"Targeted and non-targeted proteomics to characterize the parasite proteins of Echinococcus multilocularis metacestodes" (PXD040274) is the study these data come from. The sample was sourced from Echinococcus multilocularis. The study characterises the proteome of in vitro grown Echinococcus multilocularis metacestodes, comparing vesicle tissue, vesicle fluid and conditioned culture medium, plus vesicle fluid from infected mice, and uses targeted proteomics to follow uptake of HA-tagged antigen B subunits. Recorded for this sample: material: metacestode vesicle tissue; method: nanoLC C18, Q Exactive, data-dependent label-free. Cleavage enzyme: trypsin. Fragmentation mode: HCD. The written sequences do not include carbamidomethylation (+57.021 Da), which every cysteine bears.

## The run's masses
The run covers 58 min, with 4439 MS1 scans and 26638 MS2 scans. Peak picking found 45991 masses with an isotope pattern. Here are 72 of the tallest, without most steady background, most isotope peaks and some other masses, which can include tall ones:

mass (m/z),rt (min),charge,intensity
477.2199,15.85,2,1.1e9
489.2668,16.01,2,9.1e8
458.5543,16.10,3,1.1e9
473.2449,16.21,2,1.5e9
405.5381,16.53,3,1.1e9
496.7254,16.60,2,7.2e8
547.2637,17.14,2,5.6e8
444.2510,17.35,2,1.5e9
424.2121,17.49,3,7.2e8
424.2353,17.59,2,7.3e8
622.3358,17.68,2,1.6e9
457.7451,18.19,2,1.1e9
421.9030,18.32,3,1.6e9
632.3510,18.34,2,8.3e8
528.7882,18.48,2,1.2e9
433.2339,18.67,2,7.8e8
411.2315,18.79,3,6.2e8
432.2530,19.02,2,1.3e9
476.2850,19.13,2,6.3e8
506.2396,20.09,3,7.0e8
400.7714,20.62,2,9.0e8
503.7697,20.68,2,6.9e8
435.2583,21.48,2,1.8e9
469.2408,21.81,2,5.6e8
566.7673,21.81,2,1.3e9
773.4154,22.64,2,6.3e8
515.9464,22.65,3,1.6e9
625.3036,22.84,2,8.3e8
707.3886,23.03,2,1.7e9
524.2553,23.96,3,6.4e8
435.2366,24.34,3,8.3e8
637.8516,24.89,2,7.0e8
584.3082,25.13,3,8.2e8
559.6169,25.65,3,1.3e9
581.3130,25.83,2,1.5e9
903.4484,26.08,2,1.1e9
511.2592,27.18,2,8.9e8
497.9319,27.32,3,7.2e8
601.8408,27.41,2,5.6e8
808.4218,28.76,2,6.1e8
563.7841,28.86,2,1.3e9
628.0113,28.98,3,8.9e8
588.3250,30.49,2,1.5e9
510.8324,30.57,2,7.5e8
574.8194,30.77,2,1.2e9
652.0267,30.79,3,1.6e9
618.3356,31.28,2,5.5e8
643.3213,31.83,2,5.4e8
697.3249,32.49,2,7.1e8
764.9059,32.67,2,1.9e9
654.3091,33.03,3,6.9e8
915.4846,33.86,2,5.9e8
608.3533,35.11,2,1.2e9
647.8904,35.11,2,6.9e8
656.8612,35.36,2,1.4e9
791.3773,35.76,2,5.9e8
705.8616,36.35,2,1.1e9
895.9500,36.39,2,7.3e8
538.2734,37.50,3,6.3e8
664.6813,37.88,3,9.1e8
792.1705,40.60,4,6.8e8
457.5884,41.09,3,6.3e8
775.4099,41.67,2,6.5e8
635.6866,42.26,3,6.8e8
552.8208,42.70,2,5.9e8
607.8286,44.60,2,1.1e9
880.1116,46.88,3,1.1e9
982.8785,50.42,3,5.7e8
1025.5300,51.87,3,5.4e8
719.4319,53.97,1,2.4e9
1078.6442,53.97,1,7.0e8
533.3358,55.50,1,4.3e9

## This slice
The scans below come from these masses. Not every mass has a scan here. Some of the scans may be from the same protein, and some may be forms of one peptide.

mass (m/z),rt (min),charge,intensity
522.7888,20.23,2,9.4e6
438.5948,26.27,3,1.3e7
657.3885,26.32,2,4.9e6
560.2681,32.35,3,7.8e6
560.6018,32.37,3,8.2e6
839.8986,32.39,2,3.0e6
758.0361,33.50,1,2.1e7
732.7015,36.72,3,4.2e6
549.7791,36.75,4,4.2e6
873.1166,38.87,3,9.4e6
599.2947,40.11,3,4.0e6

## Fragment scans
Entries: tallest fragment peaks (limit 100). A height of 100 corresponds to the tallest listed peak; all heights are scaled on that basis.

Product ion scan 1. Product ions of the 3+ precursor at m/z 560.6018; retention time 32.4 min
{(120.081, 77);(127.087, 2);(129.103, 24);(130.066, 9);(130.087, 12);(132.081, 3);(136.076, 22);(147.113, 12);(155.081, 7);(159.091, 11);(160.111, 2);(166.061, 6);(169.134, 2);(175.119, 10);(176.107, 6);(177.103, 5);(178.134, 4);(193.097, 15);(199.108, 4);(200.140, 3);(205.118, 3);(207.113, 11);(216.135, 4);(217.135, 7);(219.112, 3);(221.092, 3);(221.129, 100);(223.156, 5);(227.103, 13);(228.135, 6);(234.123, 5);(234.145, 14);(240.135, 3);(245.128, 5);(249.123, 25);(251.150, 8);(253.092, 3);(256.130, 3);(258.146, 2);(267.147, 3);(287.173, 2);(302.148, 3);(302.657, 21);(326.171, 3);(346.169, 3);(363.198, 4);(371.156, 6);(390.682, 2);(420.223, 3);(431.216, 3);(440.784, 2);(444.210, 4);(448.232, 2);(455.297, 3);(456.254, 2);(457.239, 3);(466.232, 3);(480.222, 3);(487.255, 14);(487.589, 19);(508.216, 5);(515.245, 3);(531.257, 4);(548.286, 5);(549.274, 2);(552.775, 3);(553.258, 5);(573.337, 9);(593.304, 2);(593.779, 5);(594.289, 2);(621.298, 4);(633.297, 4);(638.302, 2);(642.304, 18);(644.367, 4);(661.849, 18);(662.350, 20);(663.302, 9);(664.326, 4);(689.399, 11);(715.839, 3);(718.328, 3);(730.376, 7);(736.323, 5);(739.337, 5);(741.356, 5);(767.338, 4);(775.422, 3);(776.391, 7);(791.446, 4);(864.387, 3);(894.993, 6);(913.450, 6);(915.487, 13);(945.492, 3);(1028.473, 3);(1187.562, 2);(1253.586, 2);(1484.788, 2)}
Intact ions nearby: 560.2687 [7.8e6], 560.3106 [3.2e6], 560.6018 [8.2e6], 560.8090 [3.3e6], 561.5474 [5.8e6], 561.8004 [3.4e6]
Top candidate: TFFPGTDHIDQWSK picked at isotope +1
Confidence in the match: near certain
Annotated peaks:
  221.129 a2+
  120.081 imm(F)
  249.123 b2+
  129.103 y1-H2O+
  642.304 y11++
  234.145 y2+
  130.087 y1-NH3+
  147.113 y1+
  159.091 imm(W)
  663.302 y5+
  251.150 int. HI
  776.391 y6+
  155.081 int. PG
  217.135 int. FP-CO
  371.156 int. PGTD
  913.450 y7+
  548.286 y4+
  223.156 int. HI-CO
  245.128 int. FP
  508.216 int. PGTDH
  593.779 y10++
  633.297 b6-H2O+
  216.135 y2-H2O+
  531.257 y4-NH3+
  621.298 int. PGTDHI
  256.130 int. PGT
  420.223 y3+
  302.148 int. FPG
  715.839 y12++
  253.092 int. DH
  1028.473 y8+
  448.232 y7-H2O++
  127.087 int. PG-CO

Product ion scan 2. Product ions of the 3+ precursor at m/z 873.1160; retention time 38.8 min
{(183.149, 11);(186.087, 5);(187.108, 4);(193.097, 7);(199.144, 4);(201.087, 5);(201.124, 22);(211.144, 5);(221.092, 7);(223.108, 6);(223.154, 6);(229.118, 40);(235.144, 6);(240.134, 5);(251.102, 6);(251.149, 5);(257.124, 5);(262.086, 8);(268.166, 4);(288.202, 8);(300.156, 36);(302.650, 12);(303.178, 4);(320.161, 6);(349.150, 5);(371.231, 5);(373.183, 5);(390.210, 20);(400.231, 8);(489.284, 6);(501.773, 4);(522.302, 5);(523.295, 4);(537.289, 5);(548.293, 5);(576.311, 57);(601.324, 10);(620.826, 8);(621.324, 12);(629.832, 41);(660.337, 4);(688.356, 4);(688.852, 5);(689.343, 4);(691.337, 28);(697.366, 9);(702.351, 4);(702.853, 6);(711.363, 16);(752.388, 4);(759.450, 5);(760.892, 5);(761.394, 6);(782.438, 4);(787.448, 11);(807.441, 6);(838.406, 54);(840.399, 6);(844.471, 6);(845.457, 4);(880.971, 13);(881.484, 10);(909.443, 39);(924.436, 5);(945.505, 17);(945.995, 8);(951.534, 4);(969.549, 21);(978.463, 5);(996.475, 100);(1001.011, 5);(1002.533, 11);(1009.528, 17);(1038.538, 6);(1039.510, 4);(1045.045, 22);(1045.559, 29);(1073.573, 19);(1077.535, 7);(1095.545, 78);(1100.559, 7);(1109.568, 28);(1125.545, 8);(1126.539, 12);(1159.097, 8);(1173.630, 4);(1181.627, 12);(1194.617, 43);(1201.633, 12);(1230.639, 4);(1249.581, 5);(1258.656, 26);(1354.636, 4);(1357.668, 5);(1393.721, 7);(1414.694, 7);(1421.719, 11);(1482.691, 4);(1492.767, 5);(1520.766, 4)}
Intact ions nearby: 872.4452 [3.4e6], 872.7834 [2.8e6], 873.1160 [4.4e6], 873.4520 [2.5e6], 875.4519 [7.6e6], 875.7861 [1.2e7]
Top candidate: YSGLRPIGTGAQGYVVSAFDSVSQR picked at isotope +2
Confidence in the match: near certain
Annotated peaks:
  996.475 y9+
  1095.545 y10+
  576.311 y5+
  838.406 y7+
  1194.617 y11+
  629.832 b13++
  909.443 y8+
  691.337 y6+
  1258.656 b13+
  390.210 y3+
  1073.573 b11+
  711.363 b14++
  621.324 b13-NH3++
  1201.633 b12+
  787.448 b7+
  1002.533 b10+
  1421.719 b14+
  183.149 int. PI-CO
  601.324 b12++
  620.826 b13-H2O++
  193.097 int. GY-CO
  1414.694 y13+
  221.092 int. GY
  1393.721 a14+
  1077.535 y10-H2O+
  844.471 b8+
  223.108 a2+
  702.853 b14-NH3++
  761.394 b15++ isotope
  320.161 int. GYV
  251.102 b2+
  489.284 y4+
  760.892 b15++
  349.150 int. QGY
  211.144 int. PI
  257.124 int. GAQ
  373.183 y3-NH3+
  1357.668 y12+
  186.087 int. QG
  759.450 a7+
  537.289 b11++
  978.463 y9-H2O+
  268.166 int. PIG
  501.773 b10++
  752.388 b15-NH3++
  702.351 b14-H2O++
  199.144 int. VV
  187.108 int. VS
  303.178 y2+

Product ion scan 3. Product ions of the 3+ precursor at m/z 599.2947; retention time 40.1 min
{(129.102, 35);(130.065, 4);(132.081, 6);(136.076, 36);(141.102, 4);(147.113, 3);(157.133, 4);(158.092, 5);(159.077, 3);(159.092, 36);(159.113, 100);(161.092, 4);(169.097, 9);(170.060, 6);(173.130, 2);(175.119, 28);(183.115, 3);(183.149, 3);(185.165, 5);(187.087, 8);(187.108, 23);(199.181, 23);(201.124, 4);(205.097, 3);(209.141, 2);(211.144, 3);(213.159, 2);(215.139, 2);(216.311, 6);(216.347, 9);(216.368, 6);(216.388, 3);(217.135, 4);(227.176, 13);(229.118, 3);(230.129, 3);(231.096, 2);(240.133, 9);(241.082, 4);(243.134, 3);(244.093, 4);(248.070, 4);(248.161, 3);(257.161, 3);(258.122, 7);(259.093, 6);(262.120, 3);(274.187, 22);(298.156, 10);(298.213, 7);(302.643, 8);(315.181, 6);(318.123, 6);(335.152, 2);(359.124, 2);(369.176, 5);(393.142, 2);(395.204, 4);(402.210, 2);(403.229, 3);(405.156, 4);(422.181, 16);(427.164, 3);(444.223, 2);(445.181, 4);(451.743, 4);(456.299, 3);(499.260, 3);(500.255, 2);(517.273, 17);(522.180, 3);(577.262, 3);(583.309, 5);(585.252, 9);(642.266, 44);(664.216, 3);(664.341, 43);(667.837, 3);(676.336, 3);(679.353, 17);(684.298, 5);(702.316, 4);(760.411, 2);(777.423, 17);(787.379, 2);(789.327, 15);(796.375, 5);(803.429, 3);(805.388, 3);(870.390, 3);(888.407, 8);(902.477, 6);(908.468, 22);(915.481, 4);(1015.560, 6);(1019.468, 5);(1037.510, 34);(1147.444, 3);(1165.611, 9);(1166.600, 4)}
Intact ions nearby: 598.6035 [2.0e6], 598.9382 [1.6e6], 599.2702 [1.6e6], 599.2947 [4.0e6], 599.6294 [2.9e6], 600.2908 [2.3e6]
Top candidate: SVEEWKEMIFNEVR
Confidence in the match: near certain
Annotated peaks:
  159.113 a2+
  664.341 y5+
  159.092 imm(W)
  1037.510 y8+
  175.119 y1+
  187.108 b2+
  274.187 y2+
  908.468 y7+
  517.273 y4+
  777.423 y6+
  1165.611 y9+
  169.097 b2-H2O+
  888.407 b7+
  259.093 int. EE
  315.181 int. WK
  583.309 y9++
  1019.468 b8+
  158.092 y1-NH3+
  796.375 y12-H2O++
  244.093 int. NE
  241.082 int. EE-H2O
  201.124 int. VE-CO
  403.229 y3+
  499.260 y4-H2O+
  805.388 y12++
  257.161 y2-NH3+
  870.390 b7-H2O+
  676.336 y10++
  667.837 y10-NH3++
  229.118 int. VE
  262.120 int. FN
  760.411 y6-NH3+
  231.096 int. EE-CO
  444.223 int. EWK
  500.255 y4-NH3+
Probably co-isolated: LIAWYDNEFGYSCR, 3+, precursor 598.60. Ions: b2+ 227.176, b3+ 298.213, y2+ 335.152, y3+ 422.181, y5+ 642.266, y9+ 1147.444

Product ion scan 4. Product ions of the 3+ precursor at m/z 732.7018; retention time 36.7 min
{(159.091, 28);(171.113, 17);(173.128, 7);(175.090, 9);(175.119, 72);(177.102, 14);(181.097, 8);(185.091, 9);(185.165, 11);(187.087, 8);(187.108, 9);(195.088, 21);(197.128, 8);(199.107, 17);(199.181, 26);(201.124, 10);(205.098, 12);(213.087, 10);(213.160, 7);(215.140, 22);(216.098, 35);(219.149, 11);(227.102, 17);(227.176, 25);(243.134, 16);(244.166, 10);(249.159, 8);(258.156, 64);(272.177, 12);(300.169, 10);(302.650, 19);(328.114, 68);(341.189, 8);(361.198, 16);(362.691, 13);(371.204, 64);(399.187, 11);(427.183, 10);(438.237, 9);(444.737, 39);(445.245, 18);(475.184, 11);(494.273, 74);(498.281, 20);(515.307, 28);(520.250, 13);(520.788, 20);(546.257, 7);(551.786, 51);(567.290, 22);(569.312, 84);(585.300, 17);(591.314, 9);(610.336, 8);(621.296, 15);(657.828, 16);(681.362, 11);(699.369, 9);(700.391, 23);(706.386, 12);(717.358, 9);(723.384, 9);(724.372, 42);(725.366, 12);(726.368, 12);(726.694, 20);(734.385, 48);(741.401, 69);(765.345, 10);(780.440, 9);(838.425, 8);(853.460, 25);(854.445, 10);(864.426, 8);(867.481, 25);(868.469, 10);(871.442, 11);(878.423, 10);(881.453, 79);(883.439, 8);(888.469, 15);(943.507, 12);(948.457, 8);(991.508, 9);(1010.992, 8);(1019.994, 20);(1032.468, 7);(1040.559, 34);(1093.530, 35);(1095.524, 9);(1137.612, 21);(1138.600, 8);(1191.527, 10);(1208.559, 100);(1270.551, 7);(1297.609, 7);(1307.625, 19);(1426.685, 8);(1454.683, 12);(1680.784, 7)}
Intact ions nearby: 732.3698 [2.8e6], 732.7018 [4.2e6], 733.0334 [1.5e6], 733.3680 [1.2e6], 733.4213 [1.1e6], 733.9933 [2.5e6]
Top candidate: RSFETLFPDDVFPEPSRR picked at isotope +1
Confidence in the match: near certain
Annotated peaks:
  1208.559 b10+
  881.453 b7+
  494.273 y8++
  175.119 y1+
  741.401 y6+
  328.114 int. PDD
  258.156 y4++
  371.204 y6++
  551.786 y9++
  734.385 b6+
  724.372 y6-NH3+
  444.737 y7++
  1093.530 b9+
  515.307 y4+
  853.460 a7+
  215.140 int. TL
  567.290 int. PEPSR
  498.281 y4-NH3+
  1019.994 y17++
  726.694 p-NH3+++
  1307.625 b11+
  199.107 int. PE-CO
  227.102 int. PE
  657.828 y11++
  888.469 y7+
  621.296 b5+
  362.691 y6-NH3++
  520.250 b4+
  1454.683 b12+
  706.386 a6+
  726.368 p-H2O+++
  871.442 y7-NH3+
  475.184 int. FPDD
  1191.527 b10-NH3+
  427.183 int. PDDV
  213.087 int. PD
  723.384 y6-H2O+
  717.358 b6-NH3+
  185.091 int. PS
  1010.992 b17++
  197.128 int. TL-H2O
  838.425 y14++
  864.426 b7-NH3+
  1297.609 y11-NH3+
  1680.784 b14+

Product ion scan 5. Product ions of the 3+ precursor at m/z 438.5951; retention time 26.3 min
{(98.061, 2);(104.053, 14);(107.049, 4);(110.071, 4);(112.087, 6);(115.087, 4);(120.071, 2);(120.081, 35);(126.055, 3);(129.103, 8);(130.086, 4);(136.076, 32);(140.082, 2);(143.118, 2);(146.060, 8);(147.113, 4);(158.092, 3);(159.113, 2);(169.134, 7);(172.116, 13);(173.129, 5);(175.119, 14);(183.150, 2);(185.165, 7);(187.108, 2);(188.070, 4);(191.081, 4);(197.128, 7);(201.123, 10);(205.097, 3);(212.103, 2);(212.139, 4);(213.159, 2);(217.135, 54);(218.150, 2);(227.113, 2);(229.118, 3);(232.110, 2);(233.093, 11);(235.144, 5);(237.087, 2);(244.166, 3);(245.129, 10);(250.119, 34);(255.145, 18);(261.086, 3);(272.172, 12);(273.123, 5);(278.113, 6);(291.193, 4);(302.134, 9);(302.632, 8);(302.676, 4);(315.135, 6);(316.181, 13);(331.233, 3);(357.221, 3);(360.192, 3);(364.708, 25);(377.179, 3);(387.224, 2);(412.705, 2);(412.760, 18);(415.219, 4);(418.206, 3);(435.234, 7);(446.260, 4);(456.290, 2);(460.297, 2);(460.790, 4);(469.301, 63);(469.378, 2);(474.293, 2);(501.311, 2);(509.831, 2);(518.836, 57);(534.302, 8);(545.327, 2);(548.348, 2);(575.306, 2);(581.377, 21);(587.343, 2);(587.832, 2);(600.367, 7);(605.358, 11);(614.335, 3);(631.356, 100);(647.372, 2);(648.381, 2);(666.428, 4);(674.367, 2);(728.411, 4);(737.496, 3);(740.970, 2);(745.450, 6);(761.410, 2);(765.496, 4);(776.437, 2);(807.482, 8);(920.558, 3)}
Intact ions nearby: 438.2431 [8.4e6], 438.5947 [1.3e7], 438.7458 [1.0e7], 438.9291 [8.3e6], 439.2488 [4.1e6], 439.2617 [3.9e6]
Top candidate: NYVLSRPIVPR
Confidence in the match: near certain
Annotated peaks:
  469.301 y8++
  518.836 y9++
  250.119 a2+
  136.076 imm(Y)
  581.377 y5+
  412.760 y7++
  255.145 y2-NH3+
  175.119 y1+
  272.172 y2+
  807.482 y7-NH3+
  600.367 y10++
  278.113 b2+
  112.087 imm(R-NH3)
  460.790 y8-NH3++
  291.193 y5++
  158.092 y1-NH3+
  261.086 b2-NH3+
  377.179 b3+
  509.831 y9-H2O++
  460.297 y8-H2O++
  456.290 int. VLSR
Probably co-isolated: FPPVYPR, 2+, precursor 438.24. Ions: b2+ 245.129, y3+ 435.234, y4+ 534.302, y5+ 631.356, y6+ 728.411

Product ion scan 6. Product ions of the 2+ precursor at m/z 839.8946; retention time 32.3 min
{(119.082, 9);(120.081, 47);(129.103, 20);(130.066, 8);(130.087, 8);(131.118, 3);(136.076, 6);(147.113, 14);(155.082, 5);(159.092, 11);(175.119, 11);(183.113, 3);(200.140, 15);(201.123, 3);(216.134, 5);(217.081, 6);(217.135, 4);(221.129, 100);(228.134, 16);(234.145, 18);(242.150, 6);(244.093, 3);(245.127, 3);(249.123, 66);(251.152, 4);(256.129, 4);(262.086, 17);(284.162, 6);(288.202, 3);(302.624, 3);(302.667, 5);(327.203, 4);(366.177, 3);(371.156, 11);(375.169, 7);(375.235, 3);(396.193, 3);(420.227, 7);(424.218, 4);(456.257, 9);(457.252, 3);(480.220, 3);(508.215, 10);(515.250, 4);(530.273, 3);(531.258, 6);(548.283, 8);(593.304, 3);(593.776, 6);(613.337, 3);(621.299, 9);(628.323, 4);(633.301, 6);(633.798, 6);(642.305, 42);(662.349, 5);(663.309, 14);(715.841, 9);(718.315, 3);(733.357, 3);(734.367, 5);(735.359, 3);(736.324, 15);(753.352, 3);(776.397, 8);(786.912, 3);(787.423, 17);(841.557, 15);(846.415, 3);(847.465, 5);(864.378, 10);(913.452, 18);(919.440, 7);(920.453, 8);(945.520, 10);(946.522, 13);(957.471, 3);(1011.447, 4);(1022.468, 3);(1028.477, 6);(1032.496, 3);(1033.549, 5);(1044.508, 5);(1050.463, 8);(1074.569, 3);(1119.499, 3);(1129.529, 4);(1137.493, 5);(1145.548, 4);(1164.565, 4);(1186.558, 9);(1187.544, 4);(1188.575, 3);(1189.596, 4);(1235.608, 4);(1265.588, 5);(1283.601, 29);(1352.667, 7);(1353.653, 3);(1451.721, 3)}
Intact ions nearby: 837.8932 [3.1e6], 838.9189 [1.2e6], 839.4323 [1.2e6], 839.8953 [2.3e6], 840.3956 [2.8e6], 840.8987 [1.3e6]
Top candidate: TFFPGTDHIDQWSK
Confidence in the match: near certain
Annotated peaks:
  221.129 a2+
  249.123 b2+
  120.081 imm(F)
  642.305 y11++
  1283.601 y11+
  129.103 y1-H2O+
  234.145 y2+
  913.452 y7+
  663.309 y5+
  147.113 y1+
  371.156 int. PGTD
  159.092 imm(W)
  508.215 int. PGTDH
  715.841 y12++
  621.299 int. PGTDHI
  1186.558 y10+
  130.087 y1-NH3+
  776.397 y6+
  548.283 y4+
  420.227 y3+
  531.258 y4-NH3+
  633.798 y11-NH3++
  633.301 b6-H2O+
  593.776 y10++
  1028.477 y8+
  217.081 int. TD
  1265.588 y11-H2O+
  216.134 y2-H2O+
  155.082 int. PG
  1129.529 y9+
  251.152 int. HI
  1011.447 y8-NH3+
  217.135 int. FP-CO
  256.129 int. PGT
  396.193 b3+
  366.177 int. DHI
  245.127 int. FP
  530.273 y4-H2O+
  244.093 int. DQ
Probably co-isolated: TCIIFSSTFDNSTSSEQTHSLR, 3+, precursor 840.06. Ions: y1+ 175.119, b2+ 262.086, y2+ 288.202, b3+ 375.169, y3+ 375.235, y5+ 613.337, y8+ 957.471, y9+ 1044.508, y10+ 1145.548

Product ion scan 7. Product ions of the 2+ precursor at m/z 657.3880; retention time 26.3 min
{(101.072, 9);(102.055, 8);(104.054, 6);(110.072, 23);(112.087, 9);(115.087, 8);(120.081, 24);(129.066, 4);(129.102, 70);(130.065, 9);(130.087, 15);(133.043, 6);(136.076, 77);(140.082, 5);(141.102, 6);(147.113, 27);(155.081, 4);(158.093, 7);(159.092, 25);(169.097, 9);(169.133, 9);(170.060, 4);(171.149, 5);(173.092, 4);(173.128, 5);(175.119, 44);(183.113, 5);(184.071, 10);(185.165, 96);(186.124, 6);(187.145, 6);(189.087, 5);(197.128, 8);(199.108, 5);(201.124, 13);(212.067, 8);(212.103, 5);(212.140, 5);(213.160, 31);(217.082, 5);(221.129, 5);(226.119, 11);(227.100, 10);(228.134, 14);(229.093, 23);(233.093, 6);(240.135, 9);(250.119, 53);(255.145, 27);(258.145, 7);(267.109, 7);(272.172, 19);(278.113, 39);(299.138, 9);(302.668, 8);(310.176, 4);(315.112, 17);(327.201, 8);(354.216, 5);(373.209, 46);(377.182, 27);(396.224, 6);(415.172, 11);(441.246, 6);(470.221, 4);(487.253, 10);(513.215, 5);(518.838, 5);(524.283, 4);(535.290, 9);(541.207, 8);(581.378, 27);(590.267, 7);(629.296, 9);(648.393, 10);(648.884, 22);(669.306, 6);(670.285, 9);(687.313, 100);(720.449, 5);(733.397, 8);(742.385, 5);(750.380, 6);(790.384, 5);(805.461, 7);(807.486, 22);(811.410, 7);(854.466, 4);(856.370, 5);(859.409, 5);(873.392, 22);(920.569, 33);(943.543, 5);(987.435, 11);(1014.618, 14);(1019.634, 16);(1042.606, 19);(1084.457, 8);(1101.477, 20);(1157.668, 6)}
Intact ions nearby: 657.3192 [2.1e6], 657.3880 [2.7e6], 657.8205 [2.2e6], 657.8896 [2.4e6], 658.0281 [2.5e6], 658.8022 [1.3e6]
The same neutral mass as scan 5, in a different charge state and at about the same time. Recurring here: that scan's b2+, b3+, y1+, y2+, y5+ and y9++.
Top candidate: NYVLSRPIVPR
Confidence in the match: near certain
Annotated peaks:
  136.076 imm(Y)
  250.119 a2+
  175.119 y1+
  278.113 b2+
  920.569 y8-NH3+
  581.378 y5+
  255.145 y2-NH3+
  377.182 b3+
  807.486 y7-NH3+
  1042.606 b9+
  272.172 y2+
  1019.634 y9-NH3+
  112.087 imm(R-NH3)
  733.397 b6+
  158.093 y1-NH3+
  943.543 b8+
  354.216 y3-NH3+
  720.449 y6-NH3+
  518.838 y9++

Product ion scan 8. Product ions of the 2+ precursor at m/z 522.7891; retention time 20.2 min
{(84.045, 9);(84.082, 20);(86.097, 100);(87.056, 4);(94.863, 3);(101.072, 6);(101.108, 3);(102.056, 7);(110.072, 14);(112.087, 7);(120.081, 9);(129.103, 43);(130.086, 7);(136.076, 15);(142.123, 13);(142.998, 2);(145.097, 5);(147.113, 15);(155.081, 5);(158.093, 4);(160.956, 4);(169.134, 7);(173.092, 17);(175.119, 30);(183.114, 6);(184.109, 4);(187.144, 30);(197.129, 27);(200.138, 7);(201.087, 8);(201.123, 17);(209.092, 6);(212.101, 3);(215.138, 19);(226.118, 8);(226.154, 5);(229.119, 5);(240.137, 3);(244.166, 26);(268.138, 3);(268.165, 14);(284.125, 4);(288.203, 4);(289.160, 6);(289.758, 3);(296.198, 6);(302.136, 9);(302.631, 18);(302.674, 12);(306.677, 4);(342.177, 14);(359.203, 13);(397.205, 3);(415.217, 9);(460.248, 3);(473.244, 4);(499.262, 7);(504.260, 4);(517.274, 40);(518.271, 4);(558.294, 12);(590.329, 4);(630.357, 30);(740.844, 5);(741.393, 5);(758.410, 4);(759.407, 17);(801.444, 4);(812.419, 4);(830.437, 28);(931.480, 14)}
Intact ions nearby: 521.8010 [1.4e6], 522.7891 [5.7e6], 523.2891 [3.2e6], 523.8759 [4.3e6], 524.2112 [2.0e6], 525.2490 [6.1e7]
Top candidate: ITAELGTPSR
Confidence in the match: near certain
Annotated peaks:
  86.097 imm(L/I)
  517.274 y5+
  630.357 y6+
  187.144 a2+
  175.119 y1+
  830.437 y8+
  197.129 b2-H2O+
  215.138 b2+
  759.407 y7+
  173.092 int. TA
  268.165 b3-H2O+
  931.480 y9+
  342.177 y3-NH3+
  359.203 y3+
  302.136 int. TAE
  415.217 b4+
  84.045 imm(E-H2O)
  201.087 int. AE
  112.087 imm(R-NH3)
  102.056 imm(E)
  499.262 y5-H2O+
  155.081 int. TA-H2O
  145.097 int. TA-CO
  741.393 y7-H2O+
  158.093 y1-NH3+
  284.125 int. TAE-H2O
  812.419 y8-H2O+
  306.677 y6-H2O++
  397.205 b4-H2O+
  460.248 y4+

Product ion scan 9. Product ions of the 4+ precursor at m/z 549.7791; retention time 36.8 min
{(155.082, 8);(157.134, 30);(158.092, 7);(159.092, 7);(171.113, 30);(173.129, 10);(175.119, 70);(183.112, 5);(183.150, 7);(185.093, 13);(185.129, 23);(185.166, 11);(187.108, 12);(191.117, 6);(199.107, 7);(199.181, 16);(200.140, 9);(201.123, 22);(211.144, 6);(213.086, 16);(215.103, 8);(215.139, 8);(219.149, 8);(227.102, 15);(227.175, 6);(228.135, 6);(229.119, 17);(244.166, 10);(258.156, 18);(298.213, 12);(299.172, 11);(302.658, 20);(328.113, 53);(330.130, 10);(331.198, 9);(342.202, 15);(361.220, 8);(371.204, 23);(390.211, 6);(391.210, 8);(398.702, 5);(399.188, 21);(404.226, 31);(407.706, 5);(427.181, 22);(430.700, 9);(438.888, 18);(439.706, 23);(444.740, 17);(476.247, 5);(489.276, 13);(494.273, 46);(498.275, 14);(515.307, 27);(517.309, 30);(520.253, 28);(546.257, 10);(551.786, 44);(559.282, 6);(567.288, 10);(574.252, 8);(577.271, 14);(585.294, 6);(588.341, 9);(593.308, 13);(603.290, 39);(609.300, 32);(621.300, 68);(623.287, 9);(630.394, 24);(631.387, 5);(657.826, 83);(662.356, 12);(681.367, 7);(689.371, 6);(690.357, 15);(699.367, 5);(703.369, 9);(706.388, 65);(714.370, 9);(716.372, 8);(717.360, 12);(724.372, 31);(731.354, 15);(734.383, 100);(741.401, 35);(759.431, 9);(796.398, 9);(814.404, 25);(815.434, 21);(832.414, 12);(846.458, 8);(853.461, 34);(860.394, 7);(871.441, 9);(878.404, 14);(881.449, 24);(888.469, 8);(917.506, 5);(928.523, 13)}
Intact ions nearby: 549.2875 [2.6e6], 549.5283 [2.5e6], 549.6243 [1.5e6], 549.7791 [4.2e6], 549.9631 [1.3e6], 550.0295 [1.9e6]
Top candidate: RSFETLFPDDVFPEPSRR picked at isotope +1
Confidence in the match: near certain
Annotated peaks:
  734.383 b6+
  657.826 y11++
  175.119 y1+
  621.300 b5+
  706.388 a6+
  328.113 int. PDD
  494.273 y8++
  551.786 y9++
  603.290 b5-H2O+
  741.401 y6+
  853.461 a7+
  609.300 y10++
  724.372 y6-NH3+
  520.253 b4+
  515.307 y4+
  881.449 b7+
  371.204 y6++
  427.181 int. PDDV
  438.888 y11+++
  258.156 y4++
  444.740 y7++
  213.086 int. PD
  227.102 int. PE
  731.354 y12++
  498.275 y4-NH3+
  593.308 a5+
  185.093 int. PS
  717.360 b6-NH3+
  187.108 int. DV-CO
  330.130 int. DDV
  567.288 int. PEPSR
  871.441 y7-NH3+
  391.210 b3+
  574.252 int. PDDVF
  888.469 y7+
  215.103 int. DV
  716.372 b6-H2O+
  215.139 int. TL
  158.092 y1-NH3+
  199.107 int. PE-CO
  559.282 y14+++

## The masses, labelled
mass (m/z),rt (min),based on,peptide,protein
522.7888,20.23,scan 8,ITAELGTPSR,Stress-activated protein kinase JNK (A0A087W0A7)
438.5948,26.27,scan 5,NYVLSRPIVPR,Stress-activated protein kinase JNK (A0A087W0A7)
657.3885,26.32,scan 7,NYVLSRPIVPR,Stress-activated protein kinase JNK (A0A087W0A7)
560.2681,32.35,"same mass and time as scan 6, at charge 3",TFFPGTDHIDQWSK,Stress-activated protein kinase JNK (A0A087W0A7)
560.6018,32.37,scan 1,TFFPGTDHIDQWSK picked at isotope +1,Stress-activated protein kinase JNK (A0A087W0A7)
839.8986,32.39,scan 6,TFFPGTDHIDQWSK,Stress-activated protein kinase JNK (A0A087W0A7)
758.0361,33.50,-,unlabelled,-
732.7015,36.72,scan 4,RSFETLFPDDVFPEPSRR picked at isotope +1,Stress-activated protein kinase JNK (A0A087W0A7)
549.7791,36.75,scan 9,RSFETLFPDDVFPEPSRR picked at isotope +1,Stress-activated protein kinase JNK (A0A087W0A7)
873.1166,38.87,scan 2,YSGLRPIGTGAQGYVVSAFDSVSQR picked at isotope +2,Stress-activated protein kinase JNK (A0A087W0A7)
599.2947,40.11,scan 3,SVEEWKEMIFNEVR,Stress-activated protein kinase JNK (A0A087W0A7)

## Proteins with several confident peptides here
- Scans 1, 2, 3, 4, 5, 6, 7, 8 and 9: 6 peptides of Stress-activated protein kinase JNK (EmuJ_000174000, A0A087W0A7). These scans cover residues 88-112, 285-308, 320-348 and 411-424 of its 430 residues.